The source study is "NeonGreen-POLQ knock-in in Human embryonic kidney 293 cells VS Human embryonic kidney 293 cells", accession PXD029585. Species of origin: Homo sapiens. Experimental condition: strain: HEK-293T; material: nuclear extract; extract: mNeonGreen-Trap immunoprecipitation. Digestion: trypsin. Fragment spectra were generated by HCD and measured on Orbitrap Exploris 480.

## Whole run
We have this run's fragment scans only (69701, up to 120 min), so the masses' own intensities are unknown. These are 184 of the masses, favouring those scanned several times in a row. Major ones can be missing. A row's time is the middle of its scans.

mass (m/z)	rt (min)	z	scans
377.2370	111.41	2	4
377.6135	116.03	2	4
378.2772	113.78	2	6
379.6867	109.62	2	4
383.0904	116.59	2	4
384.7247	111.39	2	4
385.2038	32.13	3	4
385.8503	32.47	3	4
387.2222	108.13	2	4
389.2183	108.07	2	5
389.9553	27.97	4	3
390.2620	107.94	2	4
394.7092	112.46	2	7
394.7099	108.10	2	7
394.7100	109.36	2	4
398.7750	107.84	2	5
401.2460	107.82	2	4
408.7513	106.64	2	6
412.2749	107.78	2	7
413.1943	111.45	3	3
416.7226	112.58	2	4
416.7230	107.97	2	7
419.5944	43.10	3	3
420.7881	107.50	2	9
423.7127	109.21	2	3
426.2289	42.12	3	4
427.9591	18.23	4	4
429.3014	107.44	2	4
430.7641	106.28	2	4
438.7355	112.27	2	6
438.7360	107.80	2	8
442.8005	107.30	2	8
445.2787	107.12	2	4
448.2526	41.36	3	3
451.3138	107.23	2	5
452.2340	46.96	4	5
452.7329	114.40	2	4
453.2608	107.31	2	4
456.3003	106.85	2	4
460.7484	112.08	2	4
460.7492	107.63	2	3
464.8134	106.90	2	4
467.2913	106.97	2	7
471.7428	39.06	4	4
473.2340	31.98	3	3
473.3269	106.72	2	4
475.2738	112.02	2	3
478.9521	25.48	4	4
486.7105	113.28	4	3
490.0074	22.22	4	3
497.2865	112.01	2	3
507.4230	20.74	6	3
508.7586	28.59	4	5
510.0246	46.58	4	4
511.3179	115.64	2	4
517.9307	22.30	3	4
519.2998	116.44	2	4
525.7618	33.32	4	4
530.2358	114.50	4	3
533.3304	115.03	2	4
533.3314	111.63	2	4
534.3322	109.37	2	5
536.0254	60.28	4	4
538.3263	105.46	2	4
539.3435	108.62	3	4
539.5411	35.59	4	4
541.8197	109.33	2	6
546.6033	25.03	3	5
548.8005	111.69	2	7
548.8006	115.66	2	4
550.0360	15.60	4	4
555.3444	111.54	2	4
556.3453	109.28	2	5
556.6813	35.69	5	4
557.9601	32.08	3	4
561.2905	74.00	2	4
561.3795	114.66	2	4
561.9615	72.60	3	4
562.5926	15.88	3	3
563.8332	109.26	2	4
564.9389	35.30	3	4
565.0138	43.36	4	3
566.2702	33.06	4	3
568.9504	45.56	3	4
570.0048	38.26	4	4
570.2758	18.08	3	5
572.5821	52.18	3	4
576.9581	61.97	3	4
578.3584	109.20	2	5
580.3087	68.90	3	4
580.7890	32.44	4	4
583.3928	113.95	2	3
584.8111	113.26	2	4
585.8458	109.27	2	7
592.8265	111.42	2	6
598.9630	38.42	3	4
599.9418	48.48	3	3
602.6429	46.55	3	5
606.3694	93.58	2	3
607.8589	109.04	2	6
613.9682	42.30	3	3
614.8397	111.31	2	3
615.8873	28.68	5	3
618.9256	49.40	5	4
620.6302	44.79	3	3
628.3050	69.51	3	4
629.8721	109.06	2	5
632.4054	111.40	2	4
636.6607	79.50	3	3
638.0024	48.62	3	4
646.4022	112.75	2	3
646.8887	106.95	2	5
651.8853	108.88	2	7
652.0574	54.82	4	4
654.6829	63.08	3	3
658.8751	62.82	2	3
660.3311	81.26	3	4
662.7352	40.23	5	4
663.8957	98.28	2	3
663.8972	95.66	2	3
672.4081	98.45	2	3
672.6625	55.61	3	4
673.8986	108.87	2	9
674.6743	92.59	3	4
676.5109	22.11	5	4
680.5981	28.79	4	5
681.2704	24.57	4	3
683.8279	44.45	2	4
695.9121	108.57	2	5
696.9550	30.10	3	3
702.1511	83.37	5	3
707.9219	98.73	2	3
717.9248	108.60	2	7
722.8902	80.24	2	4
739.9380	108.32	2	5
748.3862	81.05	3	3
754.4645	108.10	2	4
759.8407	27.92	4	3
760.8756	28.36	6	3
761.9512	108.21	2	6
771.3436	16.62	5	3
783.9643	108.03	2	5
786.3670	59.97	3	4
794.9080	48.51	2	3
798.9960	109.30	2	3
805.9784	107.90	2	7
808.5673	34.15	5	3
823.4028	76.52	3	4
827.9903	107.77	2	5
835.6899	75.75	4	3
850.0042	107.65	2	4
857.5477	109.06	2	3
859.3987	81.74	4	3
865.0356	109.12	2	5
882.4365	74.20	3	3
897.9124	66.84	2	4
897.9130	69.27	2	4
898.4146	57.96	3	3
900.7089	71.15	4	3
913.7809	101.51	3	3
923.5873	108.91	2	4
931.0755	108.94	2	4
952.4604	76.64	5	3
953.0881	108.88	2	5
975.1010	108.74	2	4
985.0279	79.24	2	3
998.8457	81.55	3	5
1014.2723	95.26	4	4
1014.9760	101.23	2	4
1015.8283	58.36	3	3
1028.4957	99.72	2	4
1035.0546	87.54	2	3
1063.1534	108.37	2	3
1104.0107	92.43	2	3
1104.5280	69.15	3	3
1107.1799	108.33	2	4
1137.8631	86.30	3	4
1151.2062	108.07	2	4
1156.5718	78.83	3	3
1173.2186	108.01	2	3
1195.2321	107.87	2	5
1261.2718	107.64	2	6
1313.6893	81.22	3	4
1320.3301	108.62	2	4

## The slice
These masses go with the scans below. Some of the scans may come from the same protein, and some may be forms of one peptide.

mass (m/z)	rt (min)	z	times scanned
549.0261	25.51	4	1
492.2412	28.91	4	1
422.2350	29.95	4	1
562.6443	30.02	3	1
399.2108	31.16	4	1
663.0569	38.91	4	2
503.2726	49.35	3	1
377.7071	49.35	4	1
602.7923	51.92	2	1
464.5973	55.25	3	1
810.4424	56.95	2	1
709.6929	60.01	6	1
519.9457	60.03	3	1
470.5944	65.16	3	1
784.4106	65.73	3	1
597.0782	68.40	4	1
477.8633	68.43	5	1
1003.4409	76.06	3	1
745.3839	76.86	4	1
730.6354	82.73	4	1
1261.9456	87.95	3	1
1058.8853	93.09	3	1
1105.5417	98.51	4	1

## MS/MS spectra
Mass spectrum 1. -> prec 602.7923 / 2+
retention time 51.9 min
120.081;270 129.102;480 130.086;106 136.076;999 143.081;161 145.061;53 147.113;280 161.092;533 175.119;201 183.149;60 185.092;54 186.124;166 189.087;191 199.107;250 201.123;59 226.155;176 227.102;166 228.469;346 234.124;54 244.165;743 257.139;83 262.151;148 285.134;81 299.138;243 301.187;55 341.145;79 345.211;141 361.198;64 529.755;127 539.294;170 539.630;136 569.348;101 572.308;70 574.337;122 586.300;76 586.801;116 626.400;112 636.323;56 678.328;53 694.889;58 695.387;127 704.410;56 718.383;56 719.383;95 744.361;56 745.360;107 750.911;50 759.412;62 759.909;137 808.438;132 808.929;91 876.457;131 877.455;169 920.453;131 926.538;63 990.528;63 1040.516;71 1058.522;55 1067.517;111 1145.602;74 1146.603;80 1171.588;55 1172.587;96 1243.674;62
Identified fragments: [(175.119, "y(1) +R"), (262.151, "y(2) +S"), (678.328, "y(6)"), (920.453, "y(8) +EL"), (1067.517, "y(9) +F"), (285.134, "b(2) +HF"), (257.139, "a(2)"), (120.081, "F immonium")]
Sequence: HFELMIGDSR
Chance of being right: 90%
From: Transcription elongation factor, mitochondrial (TEFM, Q96QE5)

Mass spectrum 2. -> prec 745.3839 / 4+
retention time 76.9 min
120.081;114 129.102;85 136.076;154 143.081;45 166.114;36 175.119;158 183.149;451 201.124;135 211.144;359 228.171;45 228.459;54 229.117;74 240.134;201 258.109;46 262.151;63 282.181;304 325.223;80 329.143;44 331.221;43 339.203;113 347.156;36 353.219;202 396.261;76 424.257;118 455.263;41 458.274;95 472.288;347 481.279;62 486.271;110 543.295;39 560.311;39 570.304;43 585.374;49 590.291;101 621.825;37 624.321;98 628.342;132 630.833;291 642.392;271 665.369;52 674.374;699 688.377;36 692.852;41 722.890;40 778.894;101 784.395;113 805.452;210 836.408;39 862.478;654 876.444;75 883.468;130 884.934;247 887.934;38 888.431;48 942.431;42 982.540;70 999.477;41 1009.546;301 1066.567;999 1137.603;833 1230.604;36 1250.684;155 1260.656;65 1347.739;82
Identified fragments: [(175.119, "y(1) +R"), (331.221, "y(2) +R"), (166.114, "y(2)^2+"), (624.321, "y(10)^2+"), (692.852, "y(11)^2+ +H"), (778.894, "y(13)^2+ +TA"), (836.408, "y(14)^2+ +D"), (884.934, "y(15)^2+ +P"), (590.291, "y(15)^3+"), (570.304, "b(5)"), (784.395, "b(7) +VD"), (883.468, "b(8) +V"), (982.540, "b(9) +V"), (1230.604, "y(10)-17"), (120.081, "F immonium")]
Sequence: TFLHAVDVVLDPDTAHPDLFLSEDRR
Chance of being right: 90%
From: Butyrophilin subfamily 2 member A1 (BTN2A1, Q7KYR7)
Probable second peptide in the scan: AAPLAGFGYGLPISR/2 at m/z 745.41, with b(2) 143.081, b(3) 240.134, y(2) 262.151, b(4) 353.219, b(5) 424.257, y(4) 472.288, b(6) 481.279, y(5) 585.374, b(7) 628.342, y(6) 642.392, y(7) 805.452, y(8) 862.478, y(9) 1009.546, y(10) 1066.567, y(11) 1137.603, y(12) 1250.684, y(13) 1347.739

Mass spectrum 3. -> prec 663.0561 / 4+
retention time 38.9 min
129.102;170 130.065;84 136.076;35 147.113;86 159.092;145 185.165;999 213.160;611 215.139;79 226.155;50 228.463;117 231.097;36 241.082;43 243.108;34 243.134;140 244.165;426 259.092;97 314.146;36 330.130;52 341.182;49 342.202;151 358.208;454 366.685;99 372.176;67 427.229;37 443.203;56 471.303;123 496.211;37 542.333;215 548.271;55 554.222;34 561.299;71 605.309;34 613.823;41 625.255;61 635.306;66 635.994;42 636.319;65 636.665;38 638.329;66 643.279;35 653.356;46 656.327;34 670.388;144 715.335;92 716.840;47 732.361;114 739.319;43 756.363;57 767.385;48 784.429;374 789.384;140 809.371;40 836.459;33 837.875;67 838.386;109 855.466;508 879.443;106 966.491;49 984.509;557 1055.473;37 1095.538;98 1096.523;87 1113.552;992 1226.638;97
Identified fragments: [(635.306, "y(6)"), (732.361, "y(7) +P"), (366.685, "y(7)^2+"), (789.384, "y(8) +G"), (879.443, "b(8)"), (809.371, "b(16)^2+"), (837.875, "b(17)^2+ +G"), (715.335, "y(7)-17"), (638.329, "b(6)-17"), (159.092, "W immonium")]
Sequence: QREGLASHPGPEDGADGWGPSTNSAR
Chance of being right: 90%
From: Zinc finger protein 646 (ZNF646, O15015)
Probable second peptide in the scan: VLEEANQAINPK/2 at m/z 663.36, with y(1) 147.113, b(2) 213.160, y(2) 244.165, b(3) 342.202, y(3) 358.208, b(6) 656.327, y(6) 670.388, y(7) 784.429, y(8) 855.466, y(9) 984.509, y(10) 1113.552, y(11) 1226.638

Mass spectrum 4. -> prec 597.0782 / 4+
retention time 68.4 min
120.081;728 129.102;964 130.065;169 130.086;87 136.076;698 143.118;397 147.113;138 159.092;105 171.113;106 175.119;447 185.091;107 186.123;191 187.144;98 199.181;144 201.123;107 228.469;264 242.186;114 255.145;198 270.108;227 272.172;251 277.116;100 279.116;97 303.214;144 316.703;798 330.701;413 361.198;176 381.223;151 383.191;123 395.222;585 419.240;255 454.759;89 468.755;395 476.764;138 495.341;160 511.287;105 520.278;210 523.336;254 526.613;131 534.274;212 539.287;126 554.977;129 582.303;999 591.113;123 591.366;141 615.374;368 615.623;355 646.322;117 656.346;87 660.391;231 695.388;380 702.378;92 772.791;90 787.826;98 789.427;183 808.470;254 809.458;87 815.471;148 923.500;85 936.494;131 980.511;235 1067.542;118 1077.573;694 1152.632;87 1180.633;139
Identified fragments: [(175.119, "y(1) +R"), (272.172, "y(2) +P"), (419.240, "y(3) +F"), (582.303, "y(4) +Y"), (695.388, "y(5) +L"), (808.470, "y(6) +L"), (923.500, "y(7) +D"), (980.511, "y(8) +G"), (1077.573, "y(9) +P"), (539.287, "y(9)^2+"), (171.113, "b(2) +IG"), (523.336, "b(5) +RPV"), (660.391, "b(6) +H"), (330.701, "b(6)^2+"), (789.427, "b(7) +E"), (395.222, "b(7)^2+"), (936.494, "b(8) +F"), (468.755, "b(8)^2+"), (1067.542, "b(9) +M"), (534.274, "b(9)^2+"), (1180.633, "b(10) +L"), (526.613, "b(14)^3+"), (656.346, "b(17)^3+ +LLY"), (255.145, "y(2)-17"), (143.118, "a(2)"), (495.341, "a(5)"), (1152.632, "a(10)"), (242.186, "internal LK"), (270.108, "internal PGD"), (277.116, "internal EF"), (279.116, "internal FM"), (383.191, "internal PGDL"), (120.081, "F immonium"), (136.076, "Y immonium")]
Sequence: IGRPVHEFMLKPGDLLYFPR
Chance of being right: 99%
From: Ribosomal oxygenase 2 (RIOX2, Q8IUF8)

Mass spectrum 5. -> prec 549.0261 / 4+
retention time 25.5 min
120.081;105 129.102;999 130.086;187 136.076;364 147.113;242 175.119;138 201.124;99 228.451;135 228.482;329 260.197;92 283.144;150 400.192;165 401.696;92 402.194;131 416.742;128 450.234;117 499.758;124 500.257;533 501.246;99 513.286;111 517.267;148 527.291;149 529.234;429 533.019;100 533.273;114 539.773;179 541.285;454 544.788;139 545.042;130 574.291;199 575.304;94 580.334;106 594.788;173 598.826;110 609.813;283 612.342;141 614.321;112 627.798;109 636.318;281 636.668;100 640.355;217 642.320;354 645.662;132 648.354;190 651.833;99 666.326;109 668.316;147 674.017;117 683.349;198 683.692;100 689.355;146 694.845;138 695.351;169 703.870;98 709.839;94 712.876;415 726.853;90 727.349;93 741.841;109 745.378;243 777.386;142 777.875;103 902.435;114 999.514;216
Identified fragments: [(175.119, "y(1) +R"), (416.742, "y(6)^2+"), (574.291, "y(9)^2+ +AED"), (609.813, "y(10)^2+ +A"), (726.853, "y(12)^2+ +SM(+15.99)"), (777.386, "y(13)^2+ +T"), (541.285, "b(6)"), (640.355, "b(7) +V"), (694.845, "y(12)-64^2+"), (745.378, "y(13)-64^2+"), (513.286, "a(6)"), (120.081, "F immonium"), (695.351, "y(12)-64^2+ iso1"), (727.349, "y(12)^2+ iso1")]
Sequence: ARGGQAVTSM(+15.99)AAEDKERPFR
Chance of being right: 90%
From: Zinc finger protein 646 (ZNF646, O15015)

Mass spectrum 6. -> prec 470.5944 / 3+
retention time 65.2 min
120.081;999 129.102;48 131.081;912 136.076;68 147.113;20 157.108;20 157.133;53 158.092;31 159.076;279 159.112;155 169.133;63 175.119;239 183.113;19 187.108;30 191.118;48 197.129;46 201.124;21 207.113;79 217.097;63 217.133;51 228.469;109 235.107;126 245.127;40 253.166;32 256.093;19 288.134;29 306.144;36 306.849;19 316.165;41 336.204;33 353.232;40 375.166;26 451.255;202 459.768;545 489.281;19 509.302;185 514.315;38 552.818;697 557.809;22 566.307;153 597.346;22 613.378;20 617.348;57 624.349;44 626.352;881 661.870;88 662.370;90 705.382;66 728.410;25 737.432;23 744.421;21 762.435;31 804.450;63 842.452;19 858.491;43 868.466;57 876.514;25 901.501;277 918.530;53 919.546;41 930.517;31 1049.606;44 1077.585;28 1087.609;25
Identified fragments: [(175.119, "y(1) +R"), (566.307, "y(4) +PFF"), (918.530, "y(7) +PVR"), (459.768, "y(7)^2+"), (509.302, "y(8)^2+ +V"), (552.818, "y(9)^2+ +S"), (626.352, "y(10)^2+ +F"), (661.870, "y(11)^2+ +A"), (159.076, "b(2) +SA"), (306.144, "b(3) +F"), (157.108, "y(1)-18"), (158.092, "y(1)-17"), (705.382, "y(5)-17"), (804.450, "y(6)-17"), (901.501, "y(7)-17"), (451.255, "y(7)-17^2+"), (1087.609, "y(9)-17"), (617.348, "y(10)-18^2+"), (288.134, "b(3)-18"), (375.166, "b(4)-18"), (131.081, "a(2)"), (159.112, "internal SV-28"), (169.133, "internal VP-28"), (187.108, "internal SV"), (197.129, "internal VP"), (207.113, "internal FS-28"), (217.097, "internal FS-18"), (217.133, "internal PF-28"), (235.107, "internal FS"), (245.127, "internal PF"), (597.346, "internal PVRPF"), (744.421, "internal PVRPFF"), (120.081, "F immonium"), (662.370, "y(11)^2+ iso1")]
Sequence: SAFSVPVRPFFR
Chance of being right: 99%
From: Butyrophilin subfamily 2 member A1 (BTN2A1, Q7KYR7)

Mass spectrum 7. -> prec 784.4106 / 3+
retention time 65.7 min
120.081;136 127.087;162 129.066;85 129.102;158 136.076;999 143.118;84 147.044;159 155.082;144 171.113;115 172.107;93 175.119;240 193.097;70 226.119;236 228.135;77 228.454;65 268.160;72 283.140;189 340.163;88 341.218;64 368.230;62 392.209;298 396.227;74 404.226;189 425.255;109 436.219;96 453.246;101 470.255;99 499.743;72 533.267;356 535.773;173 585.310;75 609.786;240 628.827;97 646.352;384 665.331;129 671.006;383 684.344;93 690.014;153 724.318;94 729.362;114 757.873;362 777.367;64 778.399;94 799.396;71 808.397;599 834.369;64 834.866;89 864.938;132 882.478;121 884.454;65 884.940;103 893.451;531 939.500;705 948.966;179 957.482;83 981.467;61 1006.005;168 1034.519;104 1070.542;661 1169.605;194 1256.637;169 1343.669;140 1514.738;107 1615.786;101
Identified fragments: [(175.119, "y(1) +R"), (729.362, "y(11)^2+"), (1514.738, "y(12) +G"), (757.873, "y(12)^2+"), (1615.786, "y(13) +T"), (808.397, "y(13)^2+"), (864.938, "y(14)^2+ +I"), (585.310, "y(4)-18"), (799.396, "y(13)-18^2+"), (778.399, "prec-18^3+"), (120.081, "F immonium")]
Sequence: LPVPESITGFARLTVS(+79.97)EWLR
Chance of being right: 50%
Competing matches: LPVPESITGFARLT(+79.97)VSEWLR, probability 10%
From: CDGSH iron-sulfur domain-containing protein 2 (CISD2, Q8N5K1), if the peptide is right

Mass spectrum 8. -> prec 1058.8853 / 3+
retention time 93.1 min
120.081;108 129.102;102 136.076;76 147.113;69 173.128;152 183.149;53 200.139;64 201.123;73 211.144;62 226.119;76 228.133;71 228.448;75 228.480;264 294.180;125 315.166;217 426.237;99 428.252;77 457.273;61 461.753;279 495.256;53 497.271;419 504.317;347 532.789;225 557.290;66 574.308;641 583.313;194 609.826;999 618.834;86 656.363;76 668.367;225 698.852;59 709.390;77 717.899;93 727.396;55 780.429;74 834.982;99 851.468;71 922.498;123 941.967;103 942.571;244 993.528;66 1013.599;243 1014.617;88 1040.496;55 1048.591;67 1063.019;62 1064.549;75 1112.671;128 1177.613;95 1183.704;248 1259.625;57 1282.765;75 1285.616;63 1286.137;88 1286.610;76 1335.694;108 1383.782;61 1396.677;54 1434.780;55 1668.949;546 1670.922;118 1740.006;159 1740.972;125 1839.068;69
Identified fragments: [(147.113, "y(1) +K"), (294.180, "y(2) +F"), (504.317, "y(4) +PL"), (1048.591, "y(9)"), (1177.613, "y(10) +E"), (201.123, "b(2) +SI"), (315.166, "b(3) +N"), (428.252, "b(4) +I"), (656.363, "b(6) +VE"), (1396.677, "b(12)"), (698.852, "b(12)^2+"), (941.967, "b(16)^2+"), (1063.019, "b(18)^2+ +LE"), (1285.616, "b(22)^2+"), (129.102, "y(1)-18"), (173.128, "a(2)"), (120.081, "F immonium")]
Sequence: SINIVEHRENFGPFQNLESLMNVPLFK selected as M+2
Chance of being right: 90%
From: Transcription elongation factor, mitochondrial (TEFM, Q96QE5)

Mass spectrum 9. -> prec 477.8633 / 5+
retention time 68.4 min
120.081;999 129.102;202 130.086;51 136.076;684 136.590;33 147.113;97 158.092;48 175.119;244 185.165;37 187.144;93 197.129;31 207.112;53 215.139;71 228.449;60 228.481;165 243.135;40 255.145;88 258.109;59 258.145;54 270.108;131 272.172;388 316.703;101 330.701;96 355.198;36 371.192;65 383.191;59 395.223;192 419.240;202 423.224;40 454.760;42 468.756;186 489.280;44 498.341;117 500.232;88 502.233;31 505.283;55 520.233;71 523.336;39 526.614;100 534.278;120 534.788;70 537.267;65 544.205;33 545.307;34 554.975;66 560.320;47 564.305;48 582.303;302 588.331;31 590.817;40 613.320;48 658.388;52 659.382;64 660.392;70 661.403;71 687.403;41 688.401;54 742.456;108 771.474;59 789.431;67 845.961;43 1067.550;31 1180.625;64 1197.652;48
Same neutral mass as scan 4, at another charge and at about the same time. Shared peaks include scan 4's b(9), b(9)^2+, b(10), b(14)^3+, y(1), y(2), y(3) and y(4).
Identified fragments: [(175.119, "y(1) +R"), (272.172, "y(2) +P"), (136.590, "y(2)^2+"), (419.240, "y(3) +F"), (582.303, "y(4) +Y"), (523.336, "b(5)"), (660.392, "b(6) +H"), (330.701, "b(6)^2+"), (789.431, "b(7) +E"), (395.223, "b(7)^2+"), (468.756, "b(8)^2+ +F"), (1067.550, "b(9) +M"), (534.278, "b(9)^2+"), (1180.625, "b(10) +L"), (590.817, "b(10)^2+"), (526.614, "b(14)^3+"), (845.961, "b(15)^2+ +L"), (564.305, "b(15)^3+"), (158.092, "y(1)-17"), (255.145, "y(2)-17"), (197.129, "internal PV"), (270.108, "internal PGD"), (383.191, "internal PGDL"), (120.081, "F immonium"), (136.076, "Y immonium")]
Sequence: IGRPVHEFMLKPGDLLYFPR
Chance of being right: 99%
From: Ribosomal oxygenase 2 (RIOX2, Q8IUF8)

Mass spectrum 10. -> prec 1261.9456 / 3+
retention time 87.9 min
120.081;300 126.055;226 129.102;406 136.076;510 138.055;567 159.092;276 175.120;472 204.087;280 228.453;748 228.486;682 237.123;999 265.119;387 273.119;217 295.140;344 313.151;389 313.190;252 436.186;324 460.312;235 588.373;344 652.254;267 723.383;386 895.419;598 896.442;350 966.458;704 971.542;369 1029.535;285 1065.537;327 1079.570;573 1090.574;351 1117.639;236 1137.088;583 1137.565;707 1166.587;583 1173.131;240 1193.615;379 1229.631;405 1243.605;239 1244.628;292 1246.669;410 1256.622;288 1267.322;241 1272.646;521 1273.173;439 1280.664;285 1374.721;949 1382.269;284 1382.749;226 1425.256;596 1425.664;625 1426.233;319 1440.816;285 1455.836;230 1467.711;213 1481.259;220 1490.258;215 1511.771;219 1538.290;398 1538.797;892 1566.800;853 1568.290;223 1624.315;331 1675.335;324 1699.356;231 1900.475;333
Identified fragments: [(460.312, "y(4)"), (588.373, "y(5) +Q"), (1117.639, "y(10)"), (1455.836, "y(14)"), (971.542, "y(18)^2+"), (1079.570, "y(20)^2+ +TD"), (1137.088, "y(21)^2+ +D"), (1193.615, "y(22)^2+ +I"), (1272.646, "y(24)^2+ +SA"), (1374.721, "y(26)^2+ +GF"), (1425.256, "y(27)^2+ +T"), (1538.290, "y(29)^2+ +PE"), (1566.800, "y(30)^2+ +G"), (1624.315, "y(31)^2+ +D"), (265.119, "b(2) +TY"), (436.186, "b(4) +GN"), (652.254, "b(6) +TD"), (129.102, "y(1)-18"), (1481.259, "y(28)-17^2+"), (237.123, "a(2)"), (273.119, "internal GNT"), (313.151, "internal SGPA"), (120.081, "F immonium"), (136.076, "Y immonium"), (1538.797, "y(29)^2+ iso1")]
Sequence: TYGNTDGPETGFSAIDTDERNSGPALTESLVQTLVK
Chance of being right: 90%
From: Cyclin-dependent kinase 12 (CDK12, Q9NYV4)

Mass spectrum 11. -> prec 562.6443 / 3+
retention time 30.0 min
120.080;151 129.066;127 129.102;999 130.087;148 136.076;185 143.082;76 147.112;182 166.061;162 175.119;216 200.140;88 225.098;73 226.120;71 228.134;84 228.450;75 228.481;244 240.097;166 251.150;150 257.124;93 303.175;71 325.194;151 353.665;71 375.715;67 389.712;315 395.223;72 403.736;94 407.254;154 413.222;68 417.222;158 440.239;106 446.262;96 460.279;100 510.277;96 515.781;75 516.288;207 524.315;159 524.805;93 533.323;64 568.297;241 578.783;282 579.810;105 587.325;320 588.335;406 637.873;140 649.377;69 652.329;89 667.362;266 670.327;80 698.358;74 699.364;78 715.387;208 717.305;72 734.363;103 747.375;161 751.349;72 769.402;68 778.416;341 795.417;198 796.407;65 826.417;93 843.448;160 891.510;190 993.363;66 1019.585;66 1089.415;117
Identified fragments: [(175.119, "y(1) +R"), (303.175, "y(2) +Q"), (440.239, "y(3) +H"), (568.297, "y(4) +Q"), (667.362, "y(5) +V"), (795.417, "y(6) +Q"), (407.254, "b(3) +RIH"), (649.377, "b(5) +LE"), (325.194, "b(5)^2+"), (778.416, "b(6) +E"), (389.712, "b(6)^2+"), (891.510, "b(7) +I"), (446.262, "b(7)^2+"), (510.277, "b(8)^2+ +Q")]
Sequence: RIHLEEIQVQHQR
Chance of being right: 99%
From: Coiled-coil domain-containing protein 77 (CCDC77, Q9BR77)
Probable second peptide in the scan: KRPAPQQIQQVQQQAVQNR/4 at m/z 562.06, with y(3) 417.222, y(4) 516.288, y(5) 587.325, y(6) 715.387, y(7) 843.448

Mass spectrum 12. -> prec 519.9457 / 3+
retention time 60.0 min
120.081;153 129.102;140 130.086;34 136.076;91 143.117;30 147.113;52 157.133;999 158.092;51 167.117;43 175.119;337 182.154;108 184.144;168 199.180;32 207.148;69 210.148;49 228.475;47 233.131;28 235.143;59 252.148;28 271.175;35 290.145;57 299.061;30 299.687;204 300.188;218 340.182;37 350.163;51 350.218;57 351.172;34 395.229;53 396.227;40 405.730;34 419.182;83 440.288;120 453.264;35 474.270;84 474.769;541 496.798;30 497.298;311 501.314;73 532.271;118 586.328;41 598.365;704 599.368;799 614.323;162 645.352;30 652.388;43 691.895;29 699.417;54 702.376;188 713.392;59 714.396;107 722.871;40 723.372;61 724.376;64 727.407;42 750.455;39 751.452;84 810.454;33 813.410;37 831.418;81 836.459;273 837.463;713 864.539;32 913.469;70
Identified fragments: [(175.119, "y(1) +R"), (290.145, "y(2) +D"), (419.182, "y(3) +E"), (532.271, "y(4) +I"), (645.352, "y(5) +L"), (702.376, "y(6) +G"), (831.418, "y(7) +E"), (722.871, "y(12)^2+"), (614.323, "b(5)"), (727.407, "b(6) +I"), (913.469, "b(8) +EG"), (158.092, "y(1)-17"), (813.410, "y(7)-18"), (586.328, "a(5)"), (699.417, "a(6)"), (723.372, "y(12)^2+ iso1")]
Sequence: LSREQIEGLIEDR
Chance of being right: 99%
From: Coiled-coil domain-containing protein 77 (CCDC77, Q9BR77)

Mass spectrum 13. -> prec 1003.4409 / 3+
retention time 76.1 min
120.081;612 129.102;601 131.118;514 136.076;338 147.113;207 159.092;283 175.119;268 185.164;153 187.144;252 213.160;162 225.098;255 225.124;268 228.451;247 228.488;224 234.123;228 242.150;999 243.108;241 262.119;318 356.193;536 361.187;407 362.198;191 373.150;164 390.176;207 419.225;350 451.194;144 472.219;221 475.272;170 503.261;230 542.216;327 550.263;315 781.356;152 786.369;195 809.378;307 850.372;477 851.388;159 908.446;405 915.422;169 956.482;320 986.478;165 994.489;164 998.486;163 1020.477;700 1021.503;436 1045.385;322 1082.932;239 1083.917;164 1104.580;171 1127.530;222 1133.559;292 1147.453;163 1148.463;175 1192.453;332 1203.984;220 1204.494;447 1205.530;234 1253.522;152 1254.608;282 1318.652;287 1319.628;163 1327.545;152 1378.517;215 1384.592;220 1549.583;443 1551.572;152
Identified fragments: no assignments
Sequence: no peptide assigned

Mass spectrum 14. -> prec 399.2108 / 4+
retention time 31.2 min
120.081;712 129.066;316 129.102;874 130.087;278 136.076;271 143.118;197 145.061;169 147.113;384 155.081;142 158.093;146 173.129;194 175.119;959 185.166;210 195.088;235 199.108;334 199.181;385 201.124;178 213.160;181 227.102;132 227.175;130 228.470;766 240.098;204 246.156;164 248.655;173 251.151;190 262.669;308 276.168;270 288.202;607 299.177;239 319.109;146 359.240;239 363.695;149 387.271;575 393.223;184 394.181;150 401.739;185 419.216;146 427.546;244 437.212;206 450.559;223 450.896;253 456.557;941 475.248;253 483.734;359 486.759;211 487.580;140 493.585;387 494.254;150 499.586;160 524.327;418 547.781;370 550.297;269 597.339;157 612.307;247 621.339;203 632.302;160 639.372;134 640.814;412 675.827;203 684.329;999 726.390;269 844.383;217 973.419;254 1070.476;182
Identified fragments: [(175.119, "y(1) +R"), (276.168, "y(2) +T"), (419.216, "y(6)^2+"), (483.734, "y(7)^2+ +E"), (547.781, "y(8)^2+ +K"), (612.307, "y(9)^2+ +E"), (640.814, "y(10)^2+ +G"), (427.546, "y(10)^3+"), (684.329, "y(11)^2+ +S"), (456.557, "y(11)^3+"), (494.254, "y(12)^3+ +L"), (227.175, "b(2) +IL"), (158.093, "y(1)-17"), (632.302, "y(10)-17^2+"), (675.827, "y(11)-17^2+"), (199.181, "a(2)"), (120.081, "F immonium")]
Sequence: ILSGEKEFERETR
Chance of being right: 99%
From: Butyrophilin subfamily 2 member A1 (BTN2A1, Q7KYR7)

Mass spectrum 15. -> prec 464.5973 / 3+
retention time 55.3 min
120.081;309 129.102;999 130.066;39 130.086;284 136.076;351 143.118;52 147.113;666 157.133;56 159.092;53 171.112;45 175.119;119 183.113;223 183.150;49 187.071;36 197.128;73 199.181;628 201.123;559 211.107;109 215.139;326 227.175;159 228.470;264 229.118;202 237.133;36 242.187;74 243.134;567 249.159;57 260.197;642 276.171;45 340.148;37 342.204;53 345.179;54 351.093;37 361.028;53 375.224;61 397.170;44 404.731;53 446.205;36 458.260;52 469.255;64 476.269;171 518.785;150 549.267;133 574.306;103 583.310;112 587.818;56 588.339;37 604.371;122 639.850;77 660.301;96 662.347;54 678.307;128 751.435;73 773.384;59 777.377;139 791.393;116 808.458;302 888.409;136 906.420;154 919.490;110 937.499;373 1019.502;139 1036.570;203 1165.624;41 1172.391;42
Identified fragments: [(147.113, "y(1) +K"), (260.197, "y(2) +I"), (375.224, "y(3) +D"), (476.269, "y(4) +T"), (604.371, "y(5) +K"), (751.435, "y(6) +F"), (808.458, "y(7) +G"), (404.731, "y(7)^2+"), (937.499, "y(8) +E"), (469.255, "y(8)^2+"), (1036.570, "y(9) +V"), (518.785, "y(9)^2+"), (583.310, "y(10)^2+ +E"), (639.850, "y(11)^2+ +L"), (227.175, "b(2) +IL"), (129.102, "y(1)-18"), (130.086, "y(1)-17"), (242.187, "y(2)-18"), (458.260, "y(4)-18"), (919.490, "y(8)-18"), (574.306, "y(10)-18^2+"), (199.181, "a(2)"), (187.071, "internal EG"), (201.123, "internal EV-28"), (211.107, "internal EV-18"), (215.139, "internal LE-28"), (229.118, "internal EV"), (243.134, "internal LE"), (276.171, "internal FK"), (342.204, "internal LEV"), (345.179, "internal KTD"), (120.081, "F immonium")]
Sequence: ILEVEGFKTDIK
Chance of being right: 99%
From: Coiled-coil domain-containing protein 77 (CCDC77, Q9BR77)

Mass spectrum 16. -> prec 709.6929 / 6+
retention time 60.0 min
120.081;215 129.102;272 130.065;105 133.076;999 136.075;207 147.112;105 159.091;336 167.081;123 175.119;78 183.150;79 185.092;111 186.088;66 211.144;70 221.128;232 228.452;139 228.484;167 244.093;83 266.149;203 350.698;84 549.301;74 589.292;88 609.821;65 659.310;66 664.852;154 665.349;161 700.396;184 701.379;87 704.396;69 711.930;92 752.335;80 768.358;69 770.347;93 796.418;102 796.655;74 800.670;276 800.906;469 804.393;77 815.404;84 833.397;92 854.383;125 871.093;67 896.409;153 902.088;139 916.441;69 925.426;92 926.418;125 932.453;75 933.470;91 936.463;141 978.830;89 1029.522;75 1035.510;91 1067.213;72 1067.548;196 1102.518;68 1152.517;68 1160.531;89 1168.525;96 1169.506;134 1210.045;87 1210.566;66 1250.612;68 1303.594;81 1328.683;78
Identified fragments: [(147.112, "y(1) +K"), (700.396, "y(5)"), (350.698, "y(5)^2+"), (815.404, "y(6) +D"), (1328.683, "y(11)"), (664.852, "y(11)^2+"), (833.397, "y(21)^3+"), (871.093, "y(22)^3+ +L"), (978.830, "y(25)^3+ +PLL"), (1067.213, "y(28)^3+ +PPA"), (186.088, "b(2) +QG"), (770.347, "b(8)"), (129.102, "y(1)-18"), (752.335, "b(8)-18"), (136.075, "Y immonium"), (665.349, "y(11)^2+ iso1"), (1067.548, "y(28)^3+ iso1")]
Sequence: QGVGENGQPSVPPAPLLLAETTHKEEEDPTTTLDHRPYK selected as M+1
Chance of being right: 90%
From: Zinc finger protein 646 (ZNF646, O15015)

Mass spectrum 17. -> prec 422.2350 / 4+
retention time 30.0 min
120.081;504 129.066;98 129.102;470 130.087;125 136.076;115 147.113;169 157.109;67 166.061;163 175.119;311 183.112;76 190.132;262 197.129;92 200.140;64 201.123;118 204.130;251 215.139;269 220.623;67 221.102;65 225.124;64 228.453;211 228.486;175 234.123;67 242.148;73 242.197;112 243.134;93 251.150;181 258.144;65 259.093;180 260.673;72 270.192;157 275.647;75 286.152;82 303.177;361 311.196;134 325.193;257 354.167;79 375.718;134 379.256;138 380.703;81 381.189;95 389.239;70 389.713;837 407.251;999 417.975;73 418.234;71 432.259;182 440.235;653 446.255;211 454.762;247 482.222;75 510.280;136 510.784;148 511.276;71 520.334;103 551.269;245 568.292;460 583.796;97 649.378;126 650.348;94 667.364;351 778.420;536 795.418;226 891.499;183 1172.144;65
Same neutral mass as scan 11, at another charge and at about the same time. Shared peaks include that scan's b(7)^2+, b(8)^2+, y(1), y(2), y(3), y(4), y(5) and y(6).
Identified fragments: [(175.119, "y(1) +R"), (303.177, "y(2) +Q"), (440.235, "y(3) +H"), (220.623, "y(3)^2+"), (568.292, "y(4) +Q"), (667.364, "y(5) +V"), (795.418, "y(6) +Q"), (454.762, "y(7)^2+ +I"), (583.796, "y(9)^2+ +EE"), (270.192, "b(2) +RI"), (407.251, "b(3) +H"), (204.130, "b(3)^2+"), (520.334, "b(4) +L"), (260.673, "b(4)^2+"), (649.378, "b(5) +E"), (325.193, "b(5)^2+"), (778.420, "b(6) +E"), (389.713, "b(6)^2+"), (891.499, "b(7) +I"), (446.255, "b(7)^2+"), (510.280, "b(8)^2+ +Q"), (157.109, "y(1)-18"), (286.152, "y(2)-17"), (551.269, "y(4)-17"), (389.239, "b(3)-18"), (380.703, "b(6)-18^2+"), (242.197, "a(2)"), (379.256, "a(3)"), (417.975, "prec-17^4+"), (215.139, "internal LE-28"), (225.124, "internal LE-18"), (242.148, "internal IQ"), (243.134, "internal LE"), (251.150, "internal IH"), (259.093, "internal EE"), (510.784, "b(8)^2+ iso1")]
Sequence: RIHLEEIQVQHQR
Chance of being right: 99%
From: Coiled-coil domain-containing protein 77 (CCDC77, Q9BR77)

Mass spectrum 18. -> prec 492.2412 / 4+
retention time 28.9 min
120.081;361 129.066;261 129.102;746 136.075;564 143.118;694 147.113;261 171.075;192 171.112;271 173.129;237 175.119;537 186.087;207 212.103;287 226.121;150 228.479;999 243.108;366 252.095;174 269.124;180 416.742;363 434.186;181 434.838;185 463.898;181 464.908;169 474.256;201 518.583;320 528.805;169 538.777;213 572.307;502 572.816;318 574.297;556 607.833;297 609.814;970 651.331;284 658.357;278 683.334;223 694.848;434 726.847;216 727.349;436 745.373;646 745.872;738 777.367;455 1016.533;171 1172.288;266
Relative to scan 5, the neutral mass is about 227.14 Da lighter. The peaks in common include that scan's y(1), y(6)^2+, y(9)^2+, y(10)^2+ and y(12)^2+.
Identified fragments: [(175.119, "y(1) +R"), (416.742, "y(6)^2+"), (474.256, "y(7)^2+ +D"), (538.777, "y(8)^2+ +E"), (574.297, "y(9)^2+ +A"), (609.814, "y(10)^2+ +A"), (683.334, "y(11)^2+ +M(+15.99)"), (726.847, "y(12)^2+ +S"), (777.367, "y(13)^2+ +T"), (518.583, "y(13)^3+"), (243.108, "b(3) +GGQ"), (651.331, "y(11)-64^2+"), (694.848, "y(12)-64^2+"), (745.373, "y(13)-64^2+"), (120.081, "F immonium"), (745.872, "y(13)-64^2+ iso1")]
Sequence: GGQAVTSM(+15.99)AAEDKERPFR
Chance of being right: 99%
From: Zinc finger protein 646 (ZNF646, O15015)

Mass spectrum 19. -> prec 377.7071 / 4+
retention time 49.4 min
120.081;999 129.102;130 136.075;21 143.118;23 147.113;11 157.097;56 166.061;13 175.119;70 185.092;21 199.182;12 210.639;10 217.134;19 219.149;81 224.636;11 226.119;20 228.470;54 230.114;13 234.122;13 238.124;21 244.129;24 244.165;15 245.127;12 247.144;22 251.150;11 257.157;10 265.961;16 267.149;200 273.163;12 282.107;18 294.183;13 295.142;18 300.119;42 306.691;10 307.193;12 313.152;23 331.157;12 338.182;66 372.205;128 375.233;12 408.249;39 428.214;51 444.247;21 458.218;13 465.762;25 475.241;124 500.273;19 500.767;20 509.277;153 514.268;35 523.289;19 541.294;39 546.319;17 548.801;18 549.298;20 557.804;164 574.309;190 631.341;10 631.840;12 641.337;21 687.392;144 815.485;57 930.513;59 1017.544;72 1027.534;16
Identified fragments: [(175.119, "y(1) +R"), (338.182, "y(2) +Y"), (475.241, "y(3) +H"), (238.124, "y(3)^2+"), (574.309, "y(4) +V"), (687.392, "y(5) +I"), (815.485, "y(6) +K"), (408.249, "y(6)^2+"), (930.513, "y(7) +D"), (465.762, "y(7)^2+"), (1017.544, "y(8) +S"), (509.277, "y(8)^2+"), (557.804, "y(9)^2+ +P"), (372.205, "y(9)^3+"), (631.341, "y(10)^2+ +F"), (247.144, "b(2) +VF"), (458.218, "y(3)-17"), (500.273, "y(8)-18^2+"), (500.767, "y(8)-17^2+"), (548.801, "y(9)-18^2+"), (219.149, "a(2)"), (157.097, "internal PS-28"), (185.092, "internal PS"), (217.134, "internal FP-28"), (244.129, "internal DK"), (245.127, "internal FP"), (267.149, "internal FF-28"), (282.107, "internal PSD-18"), (295.142, "internal FF"), (300.119, "internal PSD"), (428.214, "internal PSDK"), (444.247, "internal SDKI"), (541.294, "internal PSDKI"), (120.081, "F immonium"), (136.075, "Y immonium"), (549.298, "y(9)-18^2+ iso1"), (631.840, "y(10)^2+ iso1")]
Sequence: VFFPSDKIVHYR
Chance of being right: 99%
From: Transcription elongation factor, mitochondrial (TEFM, Q96QE5)

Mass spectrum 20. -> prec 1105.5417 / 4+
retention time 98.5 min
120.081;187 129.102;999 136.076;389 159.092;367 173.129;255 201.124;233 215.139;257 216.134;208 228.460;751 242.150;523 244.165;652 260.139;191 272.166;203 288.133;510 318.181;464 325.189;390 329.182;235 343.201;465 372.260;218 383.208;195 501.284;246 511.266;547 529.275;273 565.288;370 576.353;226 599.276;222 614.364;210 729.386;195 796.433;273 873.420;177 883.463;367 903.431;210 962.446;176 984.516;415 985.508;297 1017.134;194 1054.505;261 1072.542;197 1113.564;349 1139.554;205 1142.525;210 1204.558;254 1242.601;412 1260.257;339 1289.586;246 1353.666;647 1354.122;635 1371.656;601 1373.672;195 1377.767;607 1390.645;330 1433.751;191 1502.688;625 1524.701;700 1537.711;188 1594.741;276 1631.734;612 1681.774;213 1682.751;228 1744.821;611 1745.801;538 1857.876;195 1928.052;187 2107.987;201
Identified fragments: [(244.165, "y(2) +PK"), (372.260, "y(3) +K"), (576.353, "y(5) +GF"), (796.433, "y(7) +GY"), (883.463, "y(8) +S"), (984.516, "y(9) +T"), (1113.564, "y(10) +E"), (1242.601, "y(11) +E"), (1371.656, "y(12) +E"), (1502.688, "y(13) +M"), (1631.734, "y(14) +E"), (1744.821, "y(15) +L"), (1857.876, "y(16) +I"), (2107.987, "y(18) +SY"), (1054.505, "y(18)^2+"), (1139.554, "y(20)^2+ +GI"), (1524.701, "y(28)^2+"), (242.150, "b(3) +AGI"), (343.201, "b(4) +T"), (529.275, "b(5) +W"), (729.386, "b(7) +LS"), (129.102, "y(1)-18"), (325.189, "b(4)-18"), (511.266, "b(5)-18"), (501.284, "a(5)"), (173.129, "internal LS-28"), (201.124, "internal LS"), (215.139, "internal IT"), (216.134, "internal SK"), (260.139, "internal TW-28"), (288.133, "internal TW"), (329.182, "internal SLQ"), (120.081, "F immonium"), (136.076, "Y immonium"), (159.092, "W immonium")]
Sequence: AGITWLSLQWSKPSGTPSDEGISYILEMEEETSGYGFKPK
Chance of being right: 99%
From: Fibronectin type-III domain-containing protein 3A (FNDC3A, Q9Y2H6)

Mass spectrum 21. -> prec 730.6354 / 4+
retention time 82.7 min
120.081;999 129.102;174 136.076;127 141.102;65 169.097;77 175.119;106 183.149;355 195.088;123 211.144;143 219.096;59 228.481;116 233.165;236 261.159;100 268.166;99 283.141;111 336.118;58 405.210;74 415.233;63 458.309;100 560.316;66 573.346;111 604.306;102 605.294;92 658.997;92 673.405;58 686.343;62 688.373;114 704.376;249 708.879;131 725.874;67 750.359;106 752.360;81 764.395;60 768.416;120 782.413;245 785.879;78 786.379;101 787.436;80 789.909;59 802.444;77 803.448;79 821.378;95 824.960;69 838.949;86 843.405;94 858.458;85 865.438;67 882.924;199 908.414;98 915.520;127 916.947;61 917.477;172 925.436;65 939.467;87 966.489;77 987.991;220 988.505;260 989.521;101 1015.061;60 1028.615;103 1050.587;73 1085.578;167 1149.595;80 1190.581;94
Identified fragments: [(175.119, "y(1) +R"), (764.395, "y(6)"), (858.458, "y(15)^2+"), (1015.061, "y(18)^2+ +SIL"), (1050.587, "y(19)^2+ +A"), (261.159, "b(2) +LF"), (768.416, "b(14)-18^2+"), (233.165, "a(2)"), (120.081, "F immonium")]
Sequence: LFSSEQQASILHVLNTASTKELEAFR
Chance of being right: 60%
From: Transcription elongation factor, mitochondrial (TEFM, Q96QE5), if the peptide is right
Probable second peptide in the scan: RTDEATFSKIPIGFIPLGETSSLSHTLFAESGNK/5 at m/z 730.98, with y(4) 405.210, y(6) 605.294, y(7) 752.360, b(7) 821.378, y(8) 865.438, b(8) 908.414, y(9) 966.489, b(10) 1149.595, y(11) 1190.581

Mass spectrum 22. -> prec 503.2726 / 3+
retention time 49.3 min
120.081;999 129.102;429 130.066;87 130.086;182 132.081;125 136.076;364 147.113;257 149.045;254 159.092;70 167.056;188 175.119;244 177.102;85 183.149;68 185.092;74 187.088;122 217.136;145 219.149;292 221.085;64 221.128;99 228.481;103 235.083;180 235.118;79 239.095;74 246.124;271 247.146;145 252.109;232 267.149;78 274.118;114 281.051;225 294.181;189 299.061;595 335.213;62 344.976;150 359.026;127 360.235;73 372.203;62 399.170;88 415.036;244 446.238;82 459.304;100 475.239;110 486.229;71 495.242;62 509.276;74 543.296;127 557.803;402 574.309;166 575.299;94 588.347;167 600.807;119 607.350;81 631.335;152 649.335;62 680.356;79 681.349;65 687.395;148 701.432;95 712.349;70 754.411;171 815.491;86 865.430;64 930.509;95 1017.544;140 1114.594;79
Same neutral mass as scan 19, at another charge and at about the same time. Recurring here: that scan's y(5), y(6), y(7), y(8), y(8)^2+, y(9)^2+, y(9)^3+ and y(10)^2+.
Identified fragments: [(175.119, "y(1) +R"), (475.239, "y(3) +HY"), (574.309, "y(4) +V"), (687.395, "y(5) +I"), (815.491, "y(6) +K"), (930.509, "y(7) +D"), (1017.544, "y(8) +S"), (509.276, "y(8)^2+"), (1114.594, "y(9) +P"), (557.803, "y(9)^2+"), (372.203, "y(9)^3+"), (631.335, "y(10)^2+ +F"), (247.146, "b(2) +VF"), (219.149, "a(2)"), (120.081, "F immonium"), (136.076, "Y immonium")]
Sequence: VFFPSDKIVHYR
Chance of being right: 99%
From: Transcription elongation factor, mitochondrial (TEFM, Q96QE5)

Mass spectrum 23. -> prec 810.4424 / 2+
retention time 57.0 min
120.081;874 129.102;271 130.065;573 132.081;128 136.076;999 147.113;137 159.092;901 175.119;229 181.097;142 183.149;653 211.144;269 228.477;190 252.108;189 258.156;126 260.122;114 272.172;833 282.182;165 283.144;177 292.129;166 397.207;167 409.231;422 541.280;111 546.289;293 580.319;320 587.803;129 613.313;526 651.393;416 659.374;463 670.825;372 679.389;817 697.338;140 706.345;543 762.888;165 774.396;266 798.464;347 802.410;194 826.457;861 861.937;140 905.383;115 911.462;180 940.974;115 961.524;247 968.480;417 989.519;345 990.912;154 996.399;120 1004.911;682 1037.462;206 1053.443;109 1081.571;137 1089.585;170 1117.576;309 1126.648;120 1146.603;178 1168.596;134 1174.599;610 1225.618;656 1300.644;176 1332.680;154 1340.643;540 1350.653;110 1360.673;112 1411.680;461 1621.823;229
Identified fragments: [(147.113, "y(1) +K"), (1126.648, "y(11)"), (252.108, "b(2) +HN"), (1037.462, "b(10)"), (1360.673, "b(13) +PLI"), (129.102, "y(1)-18"), (1332.680, "a(13)")]
Sequence: HNELTGDNVGPLILK
Chance of being right: 90%
From: CDGSH iron-sulfur domain-containing protein 2 (CISD2, Q8N5K1)

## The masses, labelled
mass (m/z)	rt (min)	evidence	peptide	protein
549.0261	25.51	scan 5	ARGGQAVTSM(+15.99)AAEDKERPFR	ZNF646
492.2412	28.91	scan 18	GGQAVTSM(+15.99)AAEDKERPFR	ZNF646
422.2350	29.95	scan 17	RIHLEEIQVQHQR	CCDC77
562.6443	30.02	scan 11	RIHLEEIQVQHQR	CCDC77
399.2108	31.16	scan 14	ILSGEKEFERETR	BTN2A1
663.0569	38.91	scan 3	QREGLASHPGPEDGADGWGPSTNSAR	ZNF646
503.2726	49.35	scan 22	VFFPSDKIVHYR	TEFM
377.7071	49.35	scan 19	VFFPSDKIVHYR	TEFM
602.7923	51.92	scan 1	HFELMIGDSR	TEFM
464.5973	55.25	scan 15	ILEVEGFKTDIK	CCDC77
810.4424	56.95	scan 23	HNELTGDNVGPLILK	CISD2
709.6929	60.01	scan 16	QGVGENGQPSVPPAPLLLAETTHKEEEDPTTTLDHRPYK selected as M+1	ZNF646
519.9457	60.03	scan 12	LSREQIEGLIEDR	CCDC77
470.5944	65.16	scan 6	SAFSVPVRPFFR	BTN2A1
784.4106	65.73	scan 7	LPVPESITGFARLTVS(+79.97)EWLR (uncertain)	CISD2, if the peptide is right
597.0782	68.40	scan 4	IGRPVHEFMLKPGDLLYFPR	RIOX2
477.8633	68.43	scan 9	IGRPVHEFMLKPGDLLYFPR	RIOX2
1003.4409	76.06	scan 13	unlabelled	-
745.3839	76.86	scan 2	TFLHAVDVVLDPDTAHPDLFLSEDRR	BTN2A1
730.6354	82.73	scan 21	LFSSEQQASILHVLNTASTKELEAFR (uncertain)	TEFM, if the peptide is right
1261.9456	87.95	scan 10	TYGNTDGPETGFSAIDTDERNSGPALTESLVQTLVK	CDK12
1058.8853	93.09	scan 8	SINIVEHRENFGPFQNLESLMNVPLFK selected as M+2	TEFM
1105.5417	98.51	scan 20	AGITWLSLQWSKPSGTPSDEGISYILEMEEETSGYGFKPK	FNDC3A

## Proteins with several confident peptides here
- Scans 1, 8, 19 and 22: 3 peptides of Transcription elongation factor, mitochondrial (TEFM, Q96QE5). These scans cover residues 96-122, 284-293 and 315-326 of its 360 residues. Scan 21 may belong here too.
- Scans 2, 6 and 14: 3 peptides of Butyrophilin subfamily 2 member A1 (BTN2A1, Q7KYR7). These scans cover residues 278-290, 323-348 and 478-489 of its 527 residues.
- Scans 3, 5, 16 and 18: 4 peptides of Zinc finger protein 646 (ZNF646, O15015). These scans cover residues 170-195, 428-466 and 1659-1678 of its 1832 residues.
- Scans 11, 12, 15 and 17: 3 peptides of Coiled-coil domain-containing protein 77 (CCDC77, Q9BR77). These scans cover residues 238-263 and 414-425 of its 488 residues.